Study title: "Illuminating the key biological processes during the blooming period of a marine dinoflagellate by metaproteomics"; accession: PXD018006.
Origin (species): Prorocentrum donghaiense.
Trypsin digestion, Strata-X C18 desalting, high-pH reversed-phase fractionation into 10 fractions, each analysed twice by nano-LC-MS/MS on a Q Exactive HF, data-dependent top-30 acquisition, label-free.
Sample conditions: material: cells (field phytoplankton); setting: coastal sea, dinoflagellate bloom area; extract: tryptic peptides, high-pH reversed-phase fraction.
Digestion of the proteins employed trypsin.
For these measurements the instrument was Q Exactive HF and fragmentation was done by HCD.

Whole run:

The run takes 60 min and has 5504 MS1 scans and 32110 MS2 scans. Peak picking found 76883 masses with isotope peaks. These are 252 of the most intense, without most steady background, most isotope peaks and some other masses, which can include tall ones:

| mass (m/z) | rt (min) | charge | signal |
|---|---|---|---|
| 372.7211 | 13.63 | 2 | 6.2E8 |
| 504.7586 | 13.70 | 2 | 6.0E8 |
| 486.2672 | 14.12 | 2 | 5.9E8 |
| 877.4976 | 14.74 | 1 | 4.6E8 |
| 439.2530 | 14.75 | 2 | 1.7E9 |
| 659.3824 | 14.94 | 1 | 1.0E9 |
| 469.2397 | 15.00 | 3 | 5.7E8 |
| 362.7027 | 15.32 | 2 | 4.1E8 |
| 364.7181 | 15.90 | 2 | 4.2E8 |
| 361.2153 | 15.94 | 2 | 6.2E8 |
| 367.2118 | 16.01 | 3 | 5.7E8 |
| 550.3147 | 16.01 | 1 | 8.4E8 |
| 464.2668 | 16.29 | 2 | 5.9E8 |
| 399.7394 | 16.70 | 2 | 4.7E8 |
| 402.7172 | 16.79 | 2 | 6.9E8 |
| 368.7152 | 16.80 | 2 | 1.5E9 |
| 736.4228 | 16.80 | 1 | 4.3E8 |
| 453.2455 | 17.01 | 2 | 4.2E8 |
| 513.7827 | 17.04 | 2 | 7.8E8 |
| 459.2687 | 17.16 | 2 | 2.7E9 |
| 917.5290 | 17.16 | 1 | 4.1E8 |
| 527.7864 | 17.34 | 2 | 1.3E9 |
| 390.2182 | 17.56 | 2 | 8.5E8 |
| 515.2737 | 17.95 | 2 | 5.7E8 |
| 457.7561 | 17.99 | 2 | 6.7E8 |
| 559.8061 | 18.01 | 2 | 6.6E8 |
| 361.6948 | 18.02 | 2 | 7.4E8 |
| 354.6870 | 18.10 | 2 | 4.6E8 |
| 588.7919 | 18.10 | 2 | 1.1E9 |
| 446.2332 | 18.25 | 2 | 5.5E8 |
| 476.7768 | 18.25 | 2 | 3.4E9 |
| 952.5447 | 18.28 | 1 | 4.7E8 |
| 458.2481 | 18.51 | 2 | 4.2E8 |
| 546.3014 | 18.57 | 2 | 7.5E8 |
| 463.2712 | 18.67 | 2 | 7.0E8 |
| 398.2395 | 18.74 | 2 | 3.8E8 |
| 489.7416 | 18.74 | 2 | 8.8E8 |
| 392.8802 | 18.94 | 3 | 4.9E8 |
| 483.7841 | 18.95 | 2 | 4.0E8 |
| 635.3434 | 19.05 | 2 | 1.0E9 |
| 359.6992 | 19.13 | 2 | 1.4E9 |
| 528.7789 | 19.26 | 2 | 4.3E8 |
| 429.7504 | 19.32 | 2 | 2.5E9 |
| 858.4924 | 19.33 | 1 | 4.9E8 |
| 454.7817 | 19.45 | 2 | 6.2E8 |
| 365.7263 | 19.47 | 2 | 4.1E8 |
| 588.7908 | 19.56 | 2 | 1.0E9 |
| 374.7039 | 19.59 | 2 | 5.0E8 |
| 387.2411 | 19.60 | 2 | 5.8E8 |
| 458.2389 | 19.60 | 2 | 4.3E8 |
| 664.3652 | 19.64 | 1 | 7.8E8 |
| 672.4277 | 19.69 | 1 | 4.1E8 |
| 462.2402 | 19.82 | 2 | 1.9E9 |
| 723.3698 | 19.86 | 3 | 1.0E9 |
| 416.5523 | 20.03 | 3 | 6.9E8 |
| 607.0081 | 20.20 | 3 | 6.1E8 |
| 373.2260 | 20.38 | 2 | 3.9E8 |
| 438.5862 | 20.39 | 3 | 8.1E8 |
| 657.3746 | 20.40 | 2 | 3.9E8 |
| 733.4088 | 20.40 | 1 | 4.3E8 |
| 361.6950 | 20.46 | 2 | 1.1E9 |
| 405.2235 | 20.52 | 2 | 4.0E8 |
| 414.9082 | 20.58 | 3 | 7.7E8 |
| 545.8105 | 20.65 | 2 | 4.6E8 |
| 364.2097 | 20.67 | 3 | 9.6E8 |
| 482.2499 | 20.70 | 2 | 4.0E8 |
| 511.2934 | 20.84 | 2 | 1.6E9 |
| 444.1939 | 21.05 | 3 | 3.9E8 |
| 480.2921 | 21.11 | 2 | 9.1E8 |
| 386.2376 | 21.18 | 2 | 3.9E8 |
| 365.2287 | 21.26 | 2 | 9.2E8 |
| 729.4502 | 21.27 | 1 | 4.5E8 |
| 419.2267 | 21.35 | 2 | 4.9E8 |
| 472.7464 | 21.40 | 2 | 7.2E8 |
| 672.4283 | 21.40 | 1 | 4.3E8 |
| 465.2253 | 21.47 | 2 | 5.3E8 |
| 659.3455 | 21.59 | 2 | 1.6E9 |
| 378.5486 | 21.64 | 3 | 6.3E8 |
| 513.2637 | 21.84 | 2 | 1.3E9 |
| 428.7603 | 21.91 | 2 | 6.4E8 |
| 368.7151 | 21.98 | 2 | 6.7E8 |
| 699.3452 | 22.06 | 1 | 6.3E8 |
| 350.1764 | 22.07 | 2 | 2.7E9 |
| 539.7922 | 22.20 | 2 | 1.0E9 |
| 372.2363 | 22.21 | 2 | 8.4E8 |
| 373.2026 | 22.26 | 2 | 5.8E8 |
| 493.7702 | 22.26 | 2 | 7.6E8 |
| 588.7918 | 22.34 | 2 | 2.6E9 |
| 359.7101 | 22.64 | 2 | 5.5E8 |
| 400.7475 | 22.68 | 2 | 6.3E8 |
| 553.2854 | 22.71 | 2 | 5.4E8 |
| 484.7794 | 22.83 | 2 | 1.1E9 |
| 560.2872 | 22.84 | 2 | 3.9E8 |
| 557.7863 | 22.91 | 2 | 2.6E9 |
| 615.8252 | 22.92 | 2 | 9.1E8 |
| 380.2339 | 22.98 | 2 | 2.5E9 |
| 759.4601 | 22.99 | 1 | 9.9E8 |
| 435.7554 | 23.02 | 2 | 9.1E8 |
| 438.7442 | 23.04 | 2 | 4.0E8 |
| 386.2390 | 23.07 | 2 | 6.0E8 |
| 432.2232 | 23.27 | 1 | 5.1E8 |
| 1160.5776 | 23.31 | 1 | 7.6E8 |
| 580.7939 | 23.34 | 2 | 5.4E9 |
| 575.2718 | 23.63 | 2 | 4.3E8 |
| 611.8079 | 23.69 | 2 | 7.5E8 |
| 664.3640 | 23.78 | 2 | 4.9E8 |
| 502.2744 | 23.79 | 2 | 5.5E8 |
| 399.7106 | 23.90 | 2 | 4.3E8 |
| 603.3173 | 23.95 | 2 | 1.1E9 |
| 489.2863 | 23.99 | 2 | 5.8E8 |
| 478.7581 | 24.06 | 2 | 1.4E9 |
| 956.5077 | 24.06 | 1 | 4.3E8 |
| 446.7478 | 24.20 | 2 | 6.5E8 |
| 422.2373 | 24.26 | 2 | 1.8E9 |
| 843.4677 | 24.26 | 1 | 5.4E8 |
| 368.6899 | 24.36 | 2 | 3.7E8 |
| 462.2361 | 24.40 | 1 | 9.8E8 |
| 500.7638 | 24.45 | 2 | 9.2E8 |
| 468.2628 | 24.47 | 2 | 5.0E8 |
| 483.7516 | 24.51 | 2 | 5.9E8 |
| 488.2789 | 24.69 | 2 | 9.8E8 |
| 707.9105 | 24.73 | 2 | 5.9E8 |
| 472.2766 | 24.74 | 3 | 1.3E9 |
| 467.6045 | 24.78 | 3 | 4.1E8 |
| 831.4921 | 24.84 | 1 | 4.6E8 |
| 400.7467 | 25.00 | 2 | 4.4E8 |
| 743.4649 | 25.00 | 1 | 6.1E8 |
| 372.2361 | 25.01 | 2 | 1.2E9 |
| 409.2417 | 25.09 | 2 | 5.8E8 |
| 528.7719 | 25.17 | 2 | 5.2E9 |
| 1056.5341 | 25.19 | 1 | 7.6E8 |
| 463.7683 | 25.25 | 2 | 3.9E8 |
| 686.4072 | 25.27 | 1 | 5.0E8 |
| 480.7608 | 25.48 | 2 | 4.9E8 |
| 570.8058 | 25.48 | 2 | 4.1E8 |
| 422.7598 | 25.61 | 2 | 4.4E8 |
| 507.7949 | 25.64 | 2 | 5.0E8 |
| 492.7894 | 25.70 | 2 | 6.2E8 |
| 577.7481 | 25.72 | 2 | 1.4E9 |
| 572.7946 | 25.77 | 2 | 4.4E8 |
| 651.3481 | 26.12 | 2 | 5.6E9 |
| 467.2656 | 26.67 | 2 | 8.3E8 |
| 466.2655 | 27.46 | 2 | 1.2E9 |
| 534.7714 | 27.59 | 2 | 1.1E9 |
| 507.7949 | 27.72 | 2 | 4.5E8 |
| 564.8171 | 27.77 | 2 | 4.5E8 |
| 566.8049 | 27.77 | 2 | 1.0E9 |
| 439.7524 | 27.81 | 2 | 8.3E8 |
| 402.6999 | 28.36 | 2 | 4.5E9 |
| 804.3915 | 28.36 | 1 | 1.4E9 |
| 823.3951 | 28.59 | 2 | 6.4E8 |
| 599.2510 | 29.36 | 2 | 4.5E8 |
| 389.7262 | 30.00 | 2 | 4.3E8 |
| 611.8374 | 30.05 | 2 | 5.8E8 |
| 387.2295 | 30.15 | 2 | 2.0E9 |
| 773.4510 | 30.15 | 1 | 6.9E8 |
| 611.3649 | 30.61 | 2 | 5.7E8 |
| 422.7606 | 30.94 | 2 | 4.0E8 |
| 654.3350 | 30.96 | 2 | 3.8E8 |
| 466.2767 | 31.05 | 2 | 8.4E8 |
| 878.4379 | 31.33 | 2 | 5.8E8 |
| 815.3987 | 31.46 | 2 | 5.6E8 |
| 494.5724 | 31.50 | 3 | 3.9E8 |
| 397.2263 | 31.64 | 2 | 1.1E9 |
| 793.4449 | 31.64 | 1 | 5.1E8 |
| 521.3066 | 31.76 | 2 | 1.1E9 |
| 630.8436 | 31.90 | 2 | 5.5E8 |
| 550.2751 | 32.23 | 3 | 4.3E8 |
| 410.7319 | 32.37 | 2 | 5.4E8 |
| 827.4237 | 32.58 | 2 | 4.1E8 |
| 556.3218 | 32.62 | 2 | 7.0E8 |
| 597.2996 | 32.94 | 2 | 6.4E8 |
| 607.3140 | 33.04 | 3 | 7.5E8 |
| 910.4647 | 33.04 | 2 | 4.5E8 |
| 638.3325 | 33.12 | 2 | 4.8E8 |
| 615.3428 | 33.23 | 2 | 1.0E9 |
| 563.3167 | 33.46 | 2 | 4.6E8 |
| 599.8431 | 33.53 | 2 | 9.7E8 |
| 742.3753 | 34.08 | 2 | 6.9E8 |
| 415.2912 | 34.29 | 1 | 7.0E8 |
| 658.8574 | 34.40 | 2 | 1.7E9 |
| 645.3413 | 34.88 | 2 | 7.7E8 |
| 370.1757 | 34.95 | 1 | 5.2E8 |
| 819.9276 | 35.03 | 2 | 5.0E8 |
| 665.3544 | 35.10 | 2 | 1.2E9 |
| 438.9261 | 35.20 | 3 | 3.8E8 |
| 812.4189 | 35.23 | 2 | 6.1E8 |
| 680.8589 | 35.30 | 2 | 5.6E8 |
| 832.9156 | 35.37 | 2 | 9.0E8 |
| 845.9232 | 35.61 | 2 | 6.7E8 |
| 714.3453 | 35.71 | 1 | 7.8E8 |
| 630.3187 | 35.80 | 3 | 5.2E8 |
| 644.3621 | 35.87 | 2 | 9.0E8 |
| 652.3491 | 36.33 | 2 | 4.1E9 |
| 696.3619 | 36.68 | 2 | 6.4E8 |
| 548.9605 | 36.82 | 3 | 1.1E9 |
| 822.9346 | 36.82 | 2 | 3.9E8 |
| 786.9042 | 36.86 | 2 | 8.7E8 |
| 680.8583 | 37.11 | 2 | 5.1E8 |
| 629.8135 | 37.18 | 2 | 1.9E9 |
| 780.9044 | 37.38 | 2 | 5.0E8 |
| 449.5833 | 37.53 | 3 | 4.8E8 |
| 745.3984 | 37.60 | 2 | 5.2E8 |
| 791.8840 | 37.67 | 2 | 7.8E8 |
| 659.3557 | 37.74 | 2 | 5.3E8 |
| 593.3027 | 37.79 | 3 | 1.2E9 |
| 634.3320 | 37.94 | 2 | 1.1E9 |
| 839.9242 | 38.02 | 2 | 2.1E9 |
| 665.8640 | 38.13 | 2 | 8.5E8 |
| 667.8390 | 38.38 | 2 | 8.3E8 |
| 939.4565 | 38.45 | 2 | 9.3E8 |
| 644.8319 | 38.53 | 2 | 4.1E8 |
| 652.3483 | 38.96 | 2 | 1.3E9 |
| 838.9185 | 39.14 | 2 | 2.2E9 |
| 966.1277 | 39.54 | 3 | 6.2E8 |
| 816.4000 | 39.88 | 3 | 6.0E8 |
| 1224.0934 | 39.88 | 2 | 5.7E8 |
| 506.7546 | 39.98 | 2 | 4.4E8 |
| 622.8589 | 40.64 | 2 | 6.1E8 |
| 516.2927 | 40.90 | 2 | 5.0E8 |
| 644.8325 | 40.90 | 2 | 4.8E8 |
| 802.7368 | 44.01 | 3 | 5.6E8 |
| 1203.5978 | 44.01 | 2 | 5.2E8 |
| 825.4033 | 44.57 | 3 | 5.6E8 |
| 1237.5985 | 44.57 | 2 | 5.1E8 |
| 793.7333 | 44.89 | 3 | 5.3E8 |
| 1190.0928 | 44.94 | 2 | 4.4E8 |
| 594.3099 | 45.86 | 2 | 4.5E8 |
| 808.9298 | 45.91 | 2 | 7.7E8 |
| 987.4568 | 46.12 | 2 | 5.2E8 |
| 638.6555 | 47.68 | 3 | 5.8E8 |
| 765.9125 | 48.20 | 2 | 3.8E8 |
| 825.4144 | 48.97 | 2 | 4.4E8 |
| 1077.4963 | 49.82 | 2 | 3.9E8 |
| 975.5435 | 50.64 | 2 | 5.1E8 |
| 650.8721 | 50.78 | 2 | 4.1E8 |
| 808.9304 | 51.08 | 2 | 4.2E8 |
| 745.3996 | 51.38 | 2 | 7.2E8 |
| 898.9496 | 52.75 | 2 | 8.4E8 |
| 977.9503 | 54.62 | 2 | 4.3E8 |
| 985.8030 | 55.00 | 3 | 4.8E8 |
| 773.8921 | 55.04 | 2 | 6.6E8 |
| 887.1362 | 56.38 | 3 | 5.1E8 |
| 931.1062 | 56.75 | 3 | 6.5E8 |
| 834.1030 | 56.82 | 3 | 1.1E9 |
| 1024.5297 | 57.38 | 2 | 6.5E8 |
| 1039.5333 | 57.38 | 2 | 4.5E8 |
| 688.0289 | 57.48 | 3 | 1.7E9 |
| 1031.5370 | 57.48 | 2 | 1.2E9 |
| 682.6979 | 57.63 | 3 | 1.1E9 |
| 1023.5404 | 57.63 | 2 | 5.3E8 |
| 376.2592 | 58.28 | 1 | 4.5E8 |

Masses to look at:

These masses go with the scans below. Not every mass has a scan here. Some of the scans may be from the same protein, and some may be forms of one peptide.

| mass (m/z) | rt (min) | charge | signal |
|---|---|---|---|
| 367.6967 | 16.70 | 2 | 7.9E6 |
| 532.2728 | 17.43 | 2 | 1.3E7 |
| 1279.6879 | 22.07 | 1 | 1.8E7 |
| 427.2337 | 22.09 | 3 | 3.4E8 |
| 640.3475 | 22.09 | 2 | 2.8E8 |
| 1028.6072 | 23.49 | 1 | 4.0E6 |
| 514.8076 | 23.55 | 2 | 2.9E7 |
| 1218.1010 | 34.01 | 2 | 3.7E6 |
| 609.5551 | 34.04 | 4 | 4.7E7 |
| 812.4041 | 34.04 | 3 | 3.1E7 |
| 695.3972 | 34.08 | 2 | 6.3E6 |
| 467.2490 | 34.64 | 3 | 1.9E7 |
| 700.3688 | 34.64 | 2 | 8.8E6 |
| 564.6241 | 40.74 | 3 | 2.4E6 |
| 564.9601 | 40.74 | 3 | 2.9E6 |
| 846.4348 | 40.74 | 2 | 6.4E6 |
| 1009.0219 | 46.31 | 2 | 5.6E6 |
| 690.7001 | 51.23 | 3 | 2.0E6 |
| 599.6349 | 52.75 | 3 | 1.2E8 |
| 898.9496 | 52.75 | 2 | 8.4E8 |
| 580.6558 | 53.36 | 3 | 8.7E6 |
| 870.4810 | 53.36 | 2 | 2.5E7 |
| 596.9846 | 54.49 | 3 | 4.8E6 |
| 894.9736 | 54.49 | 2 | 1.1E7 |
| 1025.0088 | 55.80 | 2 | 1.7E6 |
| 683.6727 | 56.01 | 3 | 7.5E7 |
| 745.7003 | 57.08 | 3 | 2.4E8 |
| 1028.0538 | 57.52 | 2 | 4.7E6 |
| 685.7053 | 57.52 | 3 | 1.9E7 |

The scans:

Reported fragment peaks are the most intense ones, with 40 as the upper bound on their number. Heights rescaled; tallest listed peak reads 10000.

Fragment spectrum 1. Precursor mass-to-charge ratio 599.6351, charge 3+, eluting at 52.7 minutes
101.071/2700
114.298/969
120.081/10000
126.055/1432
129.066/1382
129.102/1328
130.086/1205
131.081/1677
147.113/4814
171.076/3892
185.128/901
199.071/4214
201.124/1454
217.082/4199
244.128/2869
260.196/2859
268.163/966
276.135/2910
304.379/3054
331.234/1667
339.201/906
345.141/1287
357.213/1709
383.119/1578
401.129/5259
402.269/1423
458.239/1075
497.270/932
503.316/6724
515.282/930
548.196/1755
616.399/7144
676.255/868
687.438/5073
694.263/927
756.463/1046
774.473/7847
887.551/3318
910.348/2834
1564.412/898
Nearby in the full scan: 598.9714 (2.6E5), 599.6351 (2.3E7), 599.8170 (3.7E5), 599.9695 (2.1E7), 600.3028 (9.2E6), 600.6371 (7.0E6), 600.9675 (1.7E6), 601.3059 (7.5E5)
Suggested sequence: ESSDFQTDLSALTAAIK [very high]
Peak annotations: immonium Q at 101.071, immonium F at 120.081, y1-H2O+ at 129.102, y1-NH3+ at 130.086, y1+ at 147.113, internal AL at 185.128, b2-H2O+ at 199.071, internal LS at 201.124, b2+ at 217.082, internal TAA at 244.128, y2+ at 260.196, internal FQ at 276.135, y3+ at 331.234, internal QTD at 345.141, internal ALTA at 357.213, b4-H2O+ at 401.129, y4+ at 402.269, y5+ at 503.316, b5-H2O+ at 548.196, y6+ at 616.399, b6-H2O+ at 676.255, y7+ at 687.438, b6+ at 694.263, y8-H2O+ at 756.463, y8+ at 774.473, y9+ at 887.551, b8+ at 910.348

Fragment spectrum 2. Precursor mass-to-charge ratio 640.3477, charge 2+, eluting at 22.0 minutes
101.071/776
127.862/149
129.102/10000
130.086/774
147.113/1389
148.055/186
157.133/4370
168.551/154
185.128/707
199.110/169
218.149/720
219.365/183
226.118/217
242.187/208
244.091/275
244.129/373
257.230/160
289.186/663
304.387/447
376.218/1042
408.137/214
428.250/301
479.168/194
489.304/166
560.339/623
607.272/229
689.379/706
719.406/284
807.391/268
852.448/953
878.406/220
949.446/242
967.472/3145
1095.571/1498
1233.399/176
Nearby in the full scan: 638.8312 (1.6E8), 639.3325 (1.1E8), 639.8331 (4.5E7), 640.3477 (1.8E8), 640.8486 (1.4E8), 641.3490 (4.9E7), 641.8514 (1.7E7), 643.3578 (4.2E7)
Suggested sequence: AIKDYEALSAAK [very high]
Peak annotations: y1-H2O+ at 129.102, y1-NH3+ at 130.086, y1+ at 147.113, a2+ at 157.133, b2+ at 185.128, y2+ at 218.149, internal IK at 242.187, internal KD at 244.129, y3+ at 289.186, y4+ at 376.218, internal DYE at 408.137, b4+ at 428.250, y5+ at 489.304, y6+ at 560.339, y7+ at 689.379, y8+ at 852.448, y9+ at 967.472, y10+ at 1095.571

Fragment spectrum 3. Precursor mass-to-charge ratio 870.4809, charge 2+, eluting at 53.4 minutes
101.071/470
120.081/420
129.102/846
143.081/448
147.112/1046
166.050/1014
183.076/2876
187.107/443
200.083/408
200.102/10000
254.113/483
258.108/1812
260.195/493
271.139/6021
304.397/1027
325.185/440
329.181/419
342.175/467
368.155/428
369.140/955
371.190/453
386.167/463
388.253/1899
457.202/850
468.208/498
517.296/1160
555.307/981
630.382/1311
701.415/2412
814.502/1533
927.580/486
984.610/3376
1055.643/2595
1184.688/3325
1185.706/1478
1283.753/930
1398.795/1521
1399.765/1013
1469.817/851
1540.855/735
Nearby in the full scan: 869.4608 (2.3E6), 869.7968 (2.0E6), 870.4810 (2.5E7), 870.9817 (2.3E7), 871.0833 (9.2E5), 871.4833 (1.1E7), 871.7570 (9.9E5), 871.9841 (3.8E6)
Suggested sequence: no reliable match

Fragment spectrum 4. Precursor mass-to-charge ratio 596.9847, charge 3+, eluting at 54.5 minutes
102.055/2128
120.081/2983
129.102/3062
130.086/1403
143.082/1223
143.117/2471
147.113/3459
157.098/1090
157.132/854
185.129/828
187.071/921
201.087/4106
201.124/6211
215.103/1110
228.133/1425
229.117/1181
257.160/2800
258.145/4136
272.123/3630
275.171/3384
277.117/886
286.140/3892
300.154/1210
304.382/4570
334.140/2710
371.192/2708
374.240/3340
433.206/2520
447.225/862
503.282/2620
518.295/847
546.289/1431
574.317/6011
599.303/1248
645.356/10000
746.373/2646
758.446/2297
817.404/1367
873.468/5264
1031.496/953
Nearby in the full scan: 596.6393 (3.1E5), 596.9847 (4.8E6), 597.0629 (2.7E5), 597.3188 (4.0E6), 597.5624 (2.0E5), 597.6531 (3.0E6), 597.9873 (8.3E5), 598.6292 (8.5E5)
Suggested sequence: VGEFIAEAVDIAAEVQK [very high]
Peak annotations: immonium E at 102.055, immonium F at 120.081, a2+ at 129.102, y1-NH3+ at 130.086, internal AA at 143.082, y1+ at 147.113, b2+ at 157.098, internal IA-CO at 157.132, internal IA at 185.129, internal GE at 187.071, internal AE at 201.087, internal DI-CO at 201.124, internal VD at 215.103, internal VQ at 228.133, internal DI at 229.117, y2-H2O+ at 257.160, a3+ at 258.145, internal AEA at 272.123, y2+ at 275.171, internal EF at 277.117, b3+ at 286.140, internal EAV at 300.154, internal GEF at 334.140, internal AEAV at 371.192, y3+ at 374.240, b4+ at 433.206, internal GEFI at 447.225, y4+ at 503.282, a5+ at 518.295, b5+ at 546.289, y5+ at 574.317, y6+ at 645.356, b7+ at 746.373, y7+ at 758.446, b8+ at 817.404, y8+ at 873.468, b10+ at 1031.496

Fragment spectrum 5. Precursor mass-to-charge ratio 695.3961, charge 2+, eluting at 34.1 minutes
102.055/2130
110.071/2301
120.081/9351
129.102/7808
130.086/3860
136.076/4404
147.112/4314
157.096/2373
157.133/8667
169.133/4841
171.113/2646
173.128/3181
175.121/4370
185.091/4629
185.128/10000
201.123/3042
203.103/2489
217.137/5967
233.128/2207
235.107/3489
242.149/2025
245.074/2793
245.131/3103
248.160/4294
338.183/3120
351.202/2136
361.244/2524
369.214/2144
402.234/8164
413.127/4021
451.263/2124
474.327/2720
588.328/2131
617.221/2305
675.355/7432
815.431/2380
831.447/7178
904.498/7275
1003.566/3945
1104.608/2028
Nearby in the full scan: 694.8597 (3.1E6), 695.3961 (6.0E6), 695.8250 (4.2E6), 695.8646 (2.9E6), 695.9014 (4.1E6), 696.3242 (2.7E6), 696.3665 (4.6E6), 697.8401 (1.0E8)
Suggested sequence: LATTVDDTVLLTK [very high]
Peak annotations: y1-H2O+ at 129.102, y1-NH3+ at 130.086, y1+ at 147.112, a2+ at 157.133, b2+ at 185.128, y2+ at 248.160, y3+ at 361.244, b4-H2O+ at 369.214, y4+ at 474.327, y8+ at 904.498, y9+ at 1003.566, y10+ at 1104.608

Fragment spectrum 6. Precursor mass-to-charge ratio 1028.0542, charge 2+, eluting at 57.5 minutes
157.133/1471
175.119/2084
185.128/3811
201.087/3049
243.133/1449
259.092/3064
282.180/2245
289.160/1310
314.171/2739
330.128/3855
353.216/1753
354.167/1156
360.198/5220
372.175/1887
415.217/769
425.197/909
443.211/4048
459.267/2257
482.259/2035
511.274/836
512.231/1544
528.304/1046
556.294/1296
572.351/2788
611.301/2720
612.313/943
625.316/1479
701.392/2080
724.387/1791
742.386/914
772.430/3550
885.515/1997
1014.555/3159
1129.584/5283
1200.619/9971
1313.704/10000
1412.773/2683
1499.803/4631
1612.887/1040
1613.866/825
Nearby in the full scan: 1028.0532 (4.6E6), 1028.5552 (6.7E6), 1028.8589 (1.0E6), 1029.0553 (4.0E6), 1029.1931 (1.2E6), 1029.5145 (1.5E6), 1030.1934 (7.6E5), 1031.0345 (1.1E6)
Suggested sequence: LAEELSVLADEIAELVANR [very high]
Peak annotations: a2+ at 157.133, y1+ at 175.119, b2+ at 185.128, internal AE at 201.087, internal EL at 243.133, internal EE at 259.092, y2+ at 289.160, b3+ at 314.171, internal AEE at 330.128, internal EEL-H2O at 354.167, y3+ at 360.198, internal EEL at 372.175, a4+ at 415.217, b4-H2O+ at 425.197, b4+ at 443.211, y4+ at 459.267, a5+ at 528.304, b5+ at 556.294, y5+ at 572.351, b6-H2O+ at 625.316, y6+ at 701.392, b7-H2O+ at 724.387, y7+ at 772.430, y8+ at 885.515, y9+ at 1014.555, y10+ at 1129.584, y11+ at 1200.619, y12+ at 1313.704, y13+ at 1412.773, y14+ at 1499.803, y15+ at 1612.887

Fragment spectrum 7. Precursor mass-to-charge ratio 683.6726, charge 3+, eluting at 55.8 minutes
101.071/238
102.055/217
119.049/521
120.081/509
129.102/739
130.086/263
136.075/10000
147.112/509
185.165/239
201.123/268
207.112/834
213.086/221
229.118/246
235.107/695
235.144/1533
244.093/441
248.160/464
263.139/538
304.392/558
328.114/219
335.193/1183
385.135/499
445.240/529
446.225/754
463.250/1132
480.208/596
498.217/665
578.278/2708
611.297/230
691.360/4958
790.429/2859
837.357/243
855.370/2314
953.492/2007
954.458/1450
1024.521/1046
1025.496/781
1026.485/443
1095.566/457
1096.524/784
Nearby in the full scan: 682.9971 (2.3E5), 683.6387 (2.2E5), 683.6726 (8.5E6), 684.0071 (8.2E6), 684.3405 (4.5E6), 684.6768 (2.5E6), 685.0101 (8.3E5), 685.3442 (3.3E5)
Suggested sequence: no peptide assigned

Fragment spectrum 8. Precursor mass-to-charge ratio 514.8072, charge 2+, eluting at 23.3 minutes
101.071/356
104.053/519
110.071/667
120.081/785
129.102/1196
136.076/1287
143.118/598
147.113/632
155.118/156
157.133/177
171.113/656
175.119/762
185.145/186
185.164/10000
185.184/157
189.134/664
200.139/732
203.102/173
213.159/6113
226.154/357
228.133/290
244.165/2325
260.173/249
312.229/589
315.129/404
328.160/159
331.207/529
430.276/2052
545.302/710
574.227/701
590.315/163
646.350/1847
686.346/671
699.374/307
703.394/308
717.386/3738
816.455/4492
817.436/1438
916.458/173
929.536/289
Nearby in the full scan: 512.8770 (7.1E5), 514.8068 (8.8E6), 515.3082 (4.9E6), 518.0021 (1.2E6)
Suggested sequence: VLVATDVVGR [very high]
Peak annotations: internal VA-CO at 143.118, internal VA at 171.113, y1+ at 175.119, a2+ at 185.164, b2+ at 213.159, b3+ at 312.229, y3+ at 331.207, y4+ at 430.276, y5+ at 545.302, y6+ at 646.350, y7-H2O+ at 699.374, y7+ at 717.386, y8+ at 816.455, y9+ at 929.536

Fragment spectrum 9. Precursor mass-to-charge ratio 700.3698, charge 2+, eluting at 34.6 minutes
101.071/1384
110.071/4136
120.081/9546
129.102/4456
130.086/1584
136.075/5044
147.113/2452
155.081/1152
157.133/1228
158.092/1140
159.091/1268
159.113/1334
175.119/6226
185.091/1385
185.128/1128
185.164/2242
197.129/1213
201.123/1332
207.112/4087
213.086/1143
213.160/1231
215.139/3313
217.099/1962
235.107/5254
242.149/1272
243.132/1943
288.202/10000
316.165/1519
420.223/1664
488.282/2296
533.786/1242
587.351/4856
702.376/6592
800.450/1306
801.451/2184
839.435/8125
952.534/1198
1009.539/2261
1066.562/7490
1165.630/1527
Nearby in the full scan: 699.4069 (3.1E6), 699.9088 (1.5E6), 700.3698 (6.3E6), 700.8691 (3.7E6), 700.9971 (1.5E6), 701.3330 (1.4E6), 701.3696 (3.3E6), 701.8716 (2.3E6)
Suggested sequence: FSVGGLHDVAEIR [very high]
Peak annotations: immonium H at 110.071, immonium F at 120.081, y1-NH3+ at 158.092, y1+ at 175.119, a2+ at 207.112, internal EI-CO at 215.139, b2-H2O+ at 217.099, b2+ at 235.107, internal EI at 243.132, y2+ at 288.202, b3-H2O+ at 316.165, y7++ at 420.223, y4+ at 488.282, y10++ at 533.786, y5+ at 587.351, y6+ at 702.376, y7+ at 839.435, y9+ at 1009.539, y10+ at 1066.562, y11+ at 1165.630

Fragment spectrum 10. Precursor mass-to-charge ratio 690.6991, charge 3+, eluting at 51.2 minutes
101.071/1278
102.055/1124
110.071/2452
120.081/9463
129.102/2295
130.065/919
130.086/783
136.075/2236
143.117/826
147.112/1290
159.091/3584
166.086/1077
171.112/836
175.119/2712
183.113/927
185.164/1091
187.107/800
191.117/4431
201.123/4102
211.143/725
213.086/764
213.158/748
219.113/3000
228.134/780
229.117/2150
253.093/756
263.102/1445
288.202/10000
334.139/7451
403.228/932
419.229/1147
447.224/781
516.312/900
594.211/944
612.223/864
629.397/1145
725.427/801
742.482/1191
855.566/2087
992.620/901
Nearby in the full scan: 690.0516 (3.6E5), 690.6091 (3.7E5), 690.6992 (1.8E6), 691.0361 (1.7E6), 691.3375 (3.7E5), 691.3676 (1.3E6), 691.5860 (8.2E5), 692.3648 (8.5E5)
Suggested sequence: AFDIVSGGTDN(+0.98)HLLLIDLR [moderate]
Peak annotations: immonium H at 110.071, immonium F at 120.081, y1+ at 175.119, internal IV-CO at 185.164, internal VS at 187.107, a2+ at 191.117, internal DI-CO at 201.123, internal IV at 213.158, b2+ at 219.113, internal DI at 229.117, internal N(+0.98)H at 253.093, internal FD at 263.102, y2+ at 288.202, b3+ at 334.139, y3+ at 403.228, a4+ at 419.229, b4+ at 447.224, y4+ at 516.312, y5+ at 629.397, y6+ at 742.482, y7+ at 855.566, y8+ at 992.620

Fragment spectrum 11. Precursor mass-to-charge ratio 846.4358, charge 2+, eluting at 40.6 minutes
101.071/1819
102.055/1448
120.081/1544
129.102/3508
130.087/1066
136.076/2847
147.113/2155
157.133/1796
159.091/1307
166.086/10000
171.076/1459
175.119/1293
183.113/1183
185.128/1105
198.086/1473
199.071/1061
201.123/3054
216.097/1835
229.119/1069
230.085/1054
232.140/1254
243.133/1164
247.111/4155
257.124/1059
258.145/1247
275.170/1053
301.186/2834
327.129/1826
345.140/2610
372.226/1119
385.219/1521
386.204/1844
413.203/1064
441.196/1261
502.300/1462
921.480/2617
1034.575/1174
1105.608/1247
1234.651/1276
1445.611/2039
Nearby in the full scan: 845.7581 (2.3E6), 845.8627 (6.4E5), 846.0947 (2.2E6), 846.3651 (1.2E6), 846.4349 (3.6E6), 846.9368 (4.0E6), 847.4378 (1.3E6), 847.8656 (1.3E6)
Suggested sequence: QSEIEALYQQVQQK [very high]
Peak annotations: a1+ at 101.071, immonium E at 102.055, y1-H2O+ at 129.102, y1-NH3+ at 130.087, immonium Y at 136.076, y1+ at 147.113, b2-H2O+ at 198.086, b2-NH3+ at 199.071, b2+ at 216.097, y2-NH3+ at 258.145, y2+ at 275.170, b3-H2O+ at 327.129, b3+ at 345.140, y3-H2O+ at 385.219, y3-NH3+ at 386.204, b4-NH3+ at 441.196, y4+ at 502.300, y7+ at 921.480, y8+ at 1034.575, y9+ at 1105.608, y10+ at 1234.651

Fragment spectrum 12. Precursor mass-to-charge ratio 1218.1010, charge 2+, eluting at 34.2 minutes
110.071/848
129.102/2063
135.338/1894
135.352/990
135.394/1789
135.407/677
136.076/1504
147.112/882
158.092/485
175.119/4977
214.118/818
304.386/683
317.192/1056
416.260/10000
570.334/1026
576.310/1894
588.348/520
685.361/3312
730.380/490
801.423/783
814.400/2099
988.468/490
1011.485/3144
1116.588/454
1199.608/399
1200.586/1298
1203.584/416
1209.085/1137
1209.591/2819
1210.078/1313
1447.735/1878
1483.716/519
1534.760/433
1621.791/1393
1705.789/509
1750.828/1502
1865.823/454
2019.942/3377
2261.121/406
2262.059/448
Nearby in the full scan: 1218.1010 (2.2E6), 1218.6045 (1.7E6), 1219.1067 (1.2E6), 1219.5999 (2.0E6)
Suggested sequence: VKADRDESSPYAAMLAAQDVAAR [very high]
Peak annotations: immonium Y at 136.076, y1-NH3+ at 158.092, y1+ at 175.119, y3+ at 317.192, y4+ at 416.260, b5+ at 570.334, b6+ at 685.361, y7+ at 730.380, y8+ at 801.423, b7+ at 814.400, b9+ at 988.468, y19++ at 1011.485, y11+ at 1116.588, p-H2O++ at 1209.085, p-NH3++ at 1209.591, y14+ at 1447.735, y15+ at 1534.760, y16+ at 1621.791, y17+ at 1750.828, b19+ at 2019.942

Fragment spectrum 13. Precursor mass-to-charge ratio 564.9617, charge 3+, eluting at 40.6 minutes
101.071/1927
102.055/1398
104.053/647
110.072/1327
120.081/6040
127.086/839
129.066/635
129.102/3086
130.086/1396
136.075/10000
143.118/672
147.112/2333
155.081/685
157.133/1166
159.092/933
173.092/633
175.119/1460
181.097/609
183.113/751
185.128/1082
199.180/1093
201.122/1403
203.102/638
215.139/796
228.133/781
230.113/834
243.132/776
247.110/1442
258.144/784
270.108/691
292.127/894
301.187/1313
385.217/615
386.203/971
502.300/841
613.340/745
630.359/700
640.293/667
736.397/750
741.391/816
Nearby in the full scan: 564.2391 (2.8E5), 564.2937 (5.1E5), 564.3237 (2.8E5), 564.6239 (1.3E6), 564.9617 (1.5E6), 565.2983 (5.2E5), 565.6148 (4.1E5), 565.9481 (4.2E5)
Suggested sequence: QSEIEALYQQVQQK with an M+1 precursor [low]
Peak annotations: a1+ at 101.071, immonium E at 102.055, y1-H2O+ at 129.102, y1-NH3+ at 130.086, immonium Y at 136.075, y1+ at 147.112, y2-NH3+ at 258.144, y3-H2O+ at 385.217, y3-NH3+ at 386.203, y4+ at 502.300, y5-NH3+ at 613.340, y5+ at 630.359, b6-H2O+ at 640.293, y6-NH3+ at 741.391

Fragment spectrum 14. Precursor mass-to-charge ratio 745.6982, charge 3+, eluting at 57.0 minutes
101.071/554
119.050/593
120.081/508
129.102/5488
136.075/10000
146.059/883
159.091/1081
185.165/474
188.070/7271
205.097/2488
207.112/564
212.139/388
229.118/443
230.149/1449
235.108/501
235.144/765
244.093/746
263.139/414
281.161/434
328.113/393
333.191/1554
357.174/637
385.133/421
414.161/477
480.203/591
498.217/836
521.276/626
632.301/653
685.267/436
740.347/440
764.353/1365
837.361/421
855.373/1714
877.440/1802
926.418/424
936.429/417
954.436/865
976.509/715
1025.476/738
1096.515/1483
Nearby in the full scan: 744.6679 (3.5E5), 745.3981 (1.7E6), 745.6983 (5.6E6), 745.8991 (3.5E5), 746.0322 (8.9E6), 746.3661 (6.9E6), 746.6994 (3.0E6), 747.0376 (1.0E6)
Suggested sequence: unknown

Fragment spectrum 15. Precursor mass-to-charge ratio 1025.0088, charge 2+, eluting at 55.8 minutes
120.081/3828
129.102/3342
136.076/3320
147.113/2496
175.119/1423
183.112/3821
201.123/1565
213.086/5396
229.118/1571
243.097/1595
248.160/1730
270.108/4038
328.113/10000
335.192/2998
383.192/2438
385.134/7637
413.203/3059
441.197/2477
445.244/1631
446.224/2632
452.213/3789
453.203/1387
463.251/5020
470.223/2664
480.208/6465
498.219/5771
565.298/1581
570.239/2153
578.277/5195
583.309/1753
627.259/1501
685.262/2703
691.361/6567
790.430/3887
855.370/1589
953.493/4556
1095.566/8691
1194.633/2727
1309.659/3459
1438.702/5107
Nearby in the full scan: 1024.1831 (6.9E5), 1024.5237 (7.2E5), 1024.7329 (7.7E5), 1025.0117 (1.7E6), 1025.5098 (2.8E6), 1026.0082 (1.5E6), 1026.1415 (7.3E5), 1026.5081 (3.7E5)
Suggested sequence: unknown

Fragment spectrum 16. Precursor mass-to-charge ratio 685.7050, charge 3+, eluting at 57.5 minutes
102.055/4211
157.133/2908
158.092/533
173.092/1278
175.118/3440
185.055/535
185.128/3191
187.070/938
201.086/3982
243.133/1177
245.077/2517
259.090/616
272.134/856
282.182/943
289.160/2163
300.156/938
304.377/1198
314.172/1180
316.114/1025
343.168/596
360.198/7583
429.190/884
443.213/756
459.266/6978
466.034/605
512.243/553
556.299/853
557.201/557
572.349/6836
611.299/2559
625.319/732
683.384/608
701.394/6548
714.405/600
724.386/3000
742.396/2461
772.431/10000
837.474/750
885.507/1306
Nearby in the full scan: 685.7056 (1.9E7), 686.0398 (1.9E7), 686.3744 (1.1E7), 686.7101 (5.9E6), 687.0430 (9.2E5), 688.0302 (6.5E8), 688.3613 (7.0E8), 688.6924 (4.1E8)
Same neutral mass as scan 6, at another charge and at about the same time. Shared peaks include that scan's y1+, y2+, y3+, y4+, y5+, y6+, y7+ and y8+.
Suggested sequence: LAEELSVLADEIAELVANR [very high]
Peak annotations: immonium E at 102.055, a2+ at 157.133, y1-NH3+ at 158.092, internal AE-CO at 173.092, y1+ at 175.118, b2+ at 185.128, internal AD at 187.070, internal AE at 201.086, internal EL at 243.133, internal DE at 245.077, internal EE at 259.090, y2-NH3+ at 272.134, y2+ at 289.160, internal LAD at 300.156, b3+ at 314.172, internal ADE at 316.114, y3-NH3+ at 343.168, y3+ at 360.198, b4+ at 443.213, y4+ at 459.266, b5+ at 556.299, y5+ at 572.349, b6-H2O+ at 625.319, y6-H2O+ at 683.384, y6+ at 701.394, a7+ at 714.405, b7-H2O+ at 724.386, b7+ at 742.396, y7+ at 772.431, b8-H2O+ at 837.474, y8+ at 885.507

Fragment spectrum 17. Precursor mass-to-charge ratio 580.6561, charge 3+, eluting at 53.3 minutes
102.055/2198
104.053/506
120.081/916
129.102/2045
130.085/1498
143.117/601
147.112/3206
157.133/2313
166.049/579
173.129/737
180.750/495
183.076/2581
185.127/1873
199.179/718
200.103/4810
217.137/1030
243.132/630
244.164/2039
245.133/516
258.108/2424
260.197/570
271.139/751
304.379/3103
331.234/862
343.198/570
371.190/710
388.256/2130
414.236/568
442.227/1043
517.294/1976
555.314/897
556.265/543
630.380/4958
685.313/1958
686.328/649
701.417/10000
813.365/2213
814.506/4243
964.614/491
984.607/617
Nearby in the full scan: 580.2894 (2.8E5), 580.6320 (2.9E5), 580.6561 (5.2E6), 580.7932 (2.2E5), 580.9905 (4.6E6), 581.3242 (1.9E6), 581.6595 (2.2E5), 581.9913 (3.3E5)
Suggested sequence: no reliable match

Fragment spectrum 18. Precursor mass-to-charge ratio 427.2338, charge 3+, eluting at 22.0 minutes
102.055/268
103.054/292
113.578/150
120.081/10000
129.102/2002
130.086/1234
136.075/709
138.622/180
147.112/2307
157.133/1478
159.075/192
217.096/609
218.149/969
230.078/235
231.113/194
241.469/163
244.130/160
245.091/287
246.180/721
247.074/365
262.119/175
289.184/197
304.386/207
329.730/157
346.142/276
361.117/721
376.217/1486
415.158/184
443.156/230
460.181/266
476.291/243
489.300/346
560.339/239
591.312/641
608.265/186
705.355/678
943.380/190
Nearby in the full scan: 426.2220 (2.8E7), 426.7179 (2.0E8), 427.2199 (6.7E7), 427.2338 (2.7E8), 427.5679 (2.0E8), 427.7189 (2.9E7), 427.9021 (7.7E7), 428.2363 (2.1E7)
The same neutral mass as scan 2, at another charge and at about the same time. The peaks in common include scan 2's y1+, y2+, y3+, y4+, y5+ and y6+.
Suggested sequence: AIKDYEALSAAK [very high]
Peak annotations: immonium E at 102.055, y1-H2O+ at 129.102, y1-NH3+ at 130.086, immonium Y at 136.075, y1+ at 147.112, a2+ at 157.133, y2+ at 218.149, y3+ at 289.184, y4+ at 376.217, y5+ at 489.300, y6+ at 560.339, b5+ at 591.312

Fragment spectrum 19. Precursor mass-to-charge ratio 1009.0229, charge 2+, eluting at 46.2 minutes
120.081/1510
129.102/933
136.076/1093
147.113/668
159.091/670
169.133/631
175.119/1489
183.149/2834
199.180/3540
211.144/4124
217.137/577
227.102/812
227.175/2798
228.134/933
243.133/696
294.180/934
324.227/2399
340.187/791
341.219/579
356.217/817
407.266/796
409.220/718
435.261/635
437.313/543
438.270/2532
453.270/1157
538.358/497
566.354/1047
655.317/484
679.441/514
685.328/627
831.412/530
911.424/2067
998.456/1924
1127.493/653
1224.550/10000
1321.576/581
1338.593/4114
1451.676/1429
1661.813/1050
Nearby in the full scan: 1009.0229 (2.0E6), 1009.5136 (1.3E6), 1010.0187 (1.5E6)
Suggested sequence: LIEPLLNPESPEFEYAR [high]
Peak annotations: immonium F at 120.081, immonium Y at 136.076, y1+ at 175.119, internal PL-CO at 183.149, a2+ at 199.180, internal PL at 211.144, internal EP at 227.102, b2+ at 227.175, internal LN at 228.134, internal IE at 243.133, internal PLL at 324.227, internal IEP at 340.187, internal LLN at 341.219, b3+ at 356.217, y3+ at 409.220, b4-H2O+ at 435.261, internal PLLN at 438.270, b4+ at 453.270, a5+ at 538.358, b5+ at 566.354, b6+ at 679.441, y5+ at 685.328, y14++ at 831.412, y7+ at 911.424, y8+ at 998.456, y9+ at 1127.493, y10+ at 1224.550, y11-NH3+ at 1321.576, y11+ at 1338.593, y12+ at 1451.676, y14+ at 1661.813

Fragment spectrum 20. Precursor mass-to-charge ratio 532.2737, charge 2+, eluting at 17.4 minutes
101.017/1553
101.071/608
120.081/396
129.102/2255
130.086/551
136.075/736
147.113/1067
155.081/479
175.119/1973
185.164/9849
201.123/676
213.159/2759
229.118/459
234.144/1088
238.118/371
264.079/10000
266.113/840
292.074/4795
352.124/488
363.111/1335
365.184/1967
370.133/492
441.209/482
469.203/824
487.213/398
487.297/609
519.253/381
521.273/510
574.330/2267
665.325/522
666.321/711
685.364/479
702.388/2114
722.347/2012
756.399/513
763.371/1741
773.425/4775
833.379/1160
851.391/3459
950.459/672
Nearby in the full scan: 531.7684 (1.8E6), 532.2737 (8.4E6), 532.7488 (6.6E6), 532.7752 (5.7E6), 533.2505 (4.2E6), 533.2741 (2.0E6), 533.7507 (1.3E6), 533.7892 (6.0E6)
Suggested sequence: IVEGGSGVMSK [very high]
Peak annotations: y1-H2O+ at 129.102, y1-NH3+ at 130.086, y1+ at 147.113, a2+ at 185.164, b2+ at 213.159, y2+ at 234.144, y3+ at 365.184, y5+ at 521.273, y7+ at 665.325, y8+ at 722.347, y9-H2O+ at 833.379, y9+ at 851.391, y10+ at 950.459

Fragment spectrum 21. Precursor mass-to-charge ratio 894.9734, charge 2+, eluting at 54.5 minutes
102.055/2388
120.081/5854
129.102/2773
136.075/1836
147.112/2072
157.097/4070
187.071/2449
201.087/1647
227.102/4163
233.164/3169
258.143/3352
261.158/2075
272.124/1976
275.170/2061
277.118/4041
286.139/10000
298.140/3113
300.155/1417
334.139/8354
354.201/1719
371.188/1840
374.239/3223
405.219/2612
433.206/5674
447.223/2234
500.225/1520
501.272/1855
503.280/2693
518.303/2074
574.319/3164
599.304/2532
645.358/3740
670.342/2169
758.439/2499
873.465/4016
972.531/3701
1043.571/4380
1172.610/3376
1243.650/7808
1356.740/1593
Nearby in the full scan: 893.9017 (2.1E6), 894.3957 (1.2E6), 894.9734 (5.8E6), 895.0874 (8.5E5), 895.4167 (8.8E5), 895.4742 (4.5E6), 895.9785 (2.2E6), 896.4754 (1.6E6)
The same neutral mass as scan 4, in a different charge state and at about the same time. The peaks in common include that scan's y1+, y2+, y3+, y4+, y5+, y6+, y7+ and y8+.
Suggested sequence: VGEFIAEAVDIAAEVQK [very high]
Peak annotations: immonium E at 102.055, immonium F at 120.081, a2+ at 129.102, y1+ at 147.112, b2+ at 157.097, internal GE at 187.071, internal AE at 201.087, internal FI-CO at 233.164, a3+ at 258.143, internal FI at 261.158, internal AEA at 272.124, y2+ at 275.170, internal EF at 277.118, b3+ at 286.139, internal EAV at 300.155, internal GEF at 334.139, y3+ at 374.239, b4+ at 433.206, internal GEFI at 447.223, y4+ at 503.280, y5+ at 574.319, y6+ at 645.358, y7+ at 758.439, y8+ at 873.465, y9+ at 972.531, y10+ at 1043.571, y11+ at 1172.610, y12+ at 1243.650, y13+ at 1356.740

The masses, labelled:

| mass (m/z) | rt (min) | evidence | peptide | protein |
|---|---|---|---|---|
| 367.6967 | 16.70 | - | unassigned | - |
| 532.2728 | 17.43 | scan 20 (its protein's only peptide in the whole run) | IVEGGSGVMSK | Kinesin motor domain-containing protein (A0ABN9WXK1) (rests on one peptide) |
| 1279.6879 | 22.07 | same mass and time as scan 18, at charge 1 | AIKDYEALSAAK | Uncharacterized protein (A0ABN9VR52) |
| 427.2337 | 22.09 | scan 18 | AIKDYEALSAAK | Uncharacterized protein (A0ABN9VR52) |
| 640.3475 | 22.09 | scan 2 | AIKDYEALSAAK | Uncharacterized protein (A0ABN9VR52) |
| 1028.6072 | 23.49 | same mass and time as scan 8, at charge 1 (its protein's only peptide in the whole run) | VLVATDVVGR | RNA helicase (A0ABN9UHU5) (rests on one peptide) |
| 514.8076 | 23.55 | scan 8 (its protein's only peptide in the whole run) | VLVATDVVGR | RNA helicase (A0ABN9UHU5) (rests on one peptide) |
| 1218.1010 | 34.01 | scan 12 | VKADRDESSPYAAMLAAQDVAAR | 40S ribosomal protein S14 (A0ABN9UY98) |
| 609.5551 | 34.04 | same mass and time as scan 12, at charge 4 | VKADRDESSPYAAMLAAQDVAAR | 40S ribosomal protein S14 (A0ABN9UY98) |
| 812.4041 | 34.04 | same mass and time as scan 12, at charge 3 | VKADRDESSPYAAMLAAQDVAAR | 40S ribosomal protein S14 (A0ABN9UY98) |
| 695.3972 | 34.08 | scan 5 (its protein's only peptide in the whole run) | LATTVDDTVLLTK | CPL domain-containing protein (A0ABN9V074) (rests on one peptide) |
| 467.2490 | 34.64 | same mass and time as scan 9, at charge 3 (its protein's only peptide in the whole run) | FSVGGLHDVAEIR | Lon proteolytic domain-containing protein (A0ABN9TM32) (rests on one peptide) |
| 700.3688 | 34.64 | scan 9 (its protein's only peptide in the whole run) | FSVGGLHDVAEIR | Lon proteolytic domain-containing protein (A0ABN9TM32) (rests on one peptide) |
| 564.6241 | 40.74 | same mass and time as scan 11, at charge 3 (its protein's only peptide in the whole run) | QSEIEALYQQVQQK | Uncharacterized protein (A0ABN9X465) (rests on one peptide) |
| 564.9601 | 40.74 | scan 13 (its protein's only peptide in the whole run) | QSEIEALYQQVQQK with an M+1 precursor (uncertain) | Uncharacterized protein (A0ABN9X465), if the peptide is right (rests on one peptide) |
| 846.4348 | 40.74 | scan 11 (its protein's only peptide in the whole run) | QSEIEALYQQVQQK | Uncharacterized protein (A0ABN9X465) (rests on one peptide) |
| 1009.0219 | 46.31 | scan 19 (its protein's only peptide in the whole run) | LIEPLLNPESPEFEYAR | Branchpoint-bridging protein (A0ABN9W5B5) (rests on one peptide) |
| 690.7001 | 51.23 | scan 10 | AFDIVSGGTDN(+0.98)HLLLIDLR (uncertain) | Serine hydroxymethyltransferase (A0ABN9RSZ7), if the peptide is right |
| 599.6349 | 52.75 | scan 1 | ESSDFQTDLSALTAAIK | Uncharacterized protein (A0ABN9VR52) |
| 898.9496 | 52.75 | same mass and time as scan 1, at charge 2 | ESSDFQTDLSALTAAIK | Uncharacterized protein (A0ABN9VR52) |
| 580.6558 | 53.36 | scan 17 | unassigned | - |
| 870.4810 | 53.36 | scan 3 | unassigned | - |
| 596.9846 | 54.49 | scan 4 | VGEFIAEAVDIAAEVQK | Serine hydroxymethyltransferase (A0ABN9RSZ7) |
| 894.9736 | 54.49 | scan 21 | VGEFIAEAVDIAAEVQK | Serine hydroxymethyltransferase (A0ABN9RSZ7) |
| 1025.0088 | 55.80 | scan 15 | unassigned | - |
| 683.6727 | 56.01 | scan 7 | unassigned | - |
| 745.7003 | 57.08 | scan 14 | unassigned | - |
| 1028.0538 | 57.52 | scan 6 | LAEELSVLADEIAELVANR | Uncharacterized protein (A0ABN9U020) |
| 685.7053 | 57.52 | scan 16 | LAEELSVLADEIAELVANR | Uncharacterized protein (A0ABN9U020) |

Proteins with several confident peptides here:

- Scans 1, 2 and 18: 2 peptides of Uncharacterized protein (PCOR1329_LOCUS59557, A0ABN9VR52, Prorocentrum cordatum). These scans cover residues 139-155 and 233-244 of its 467 residues.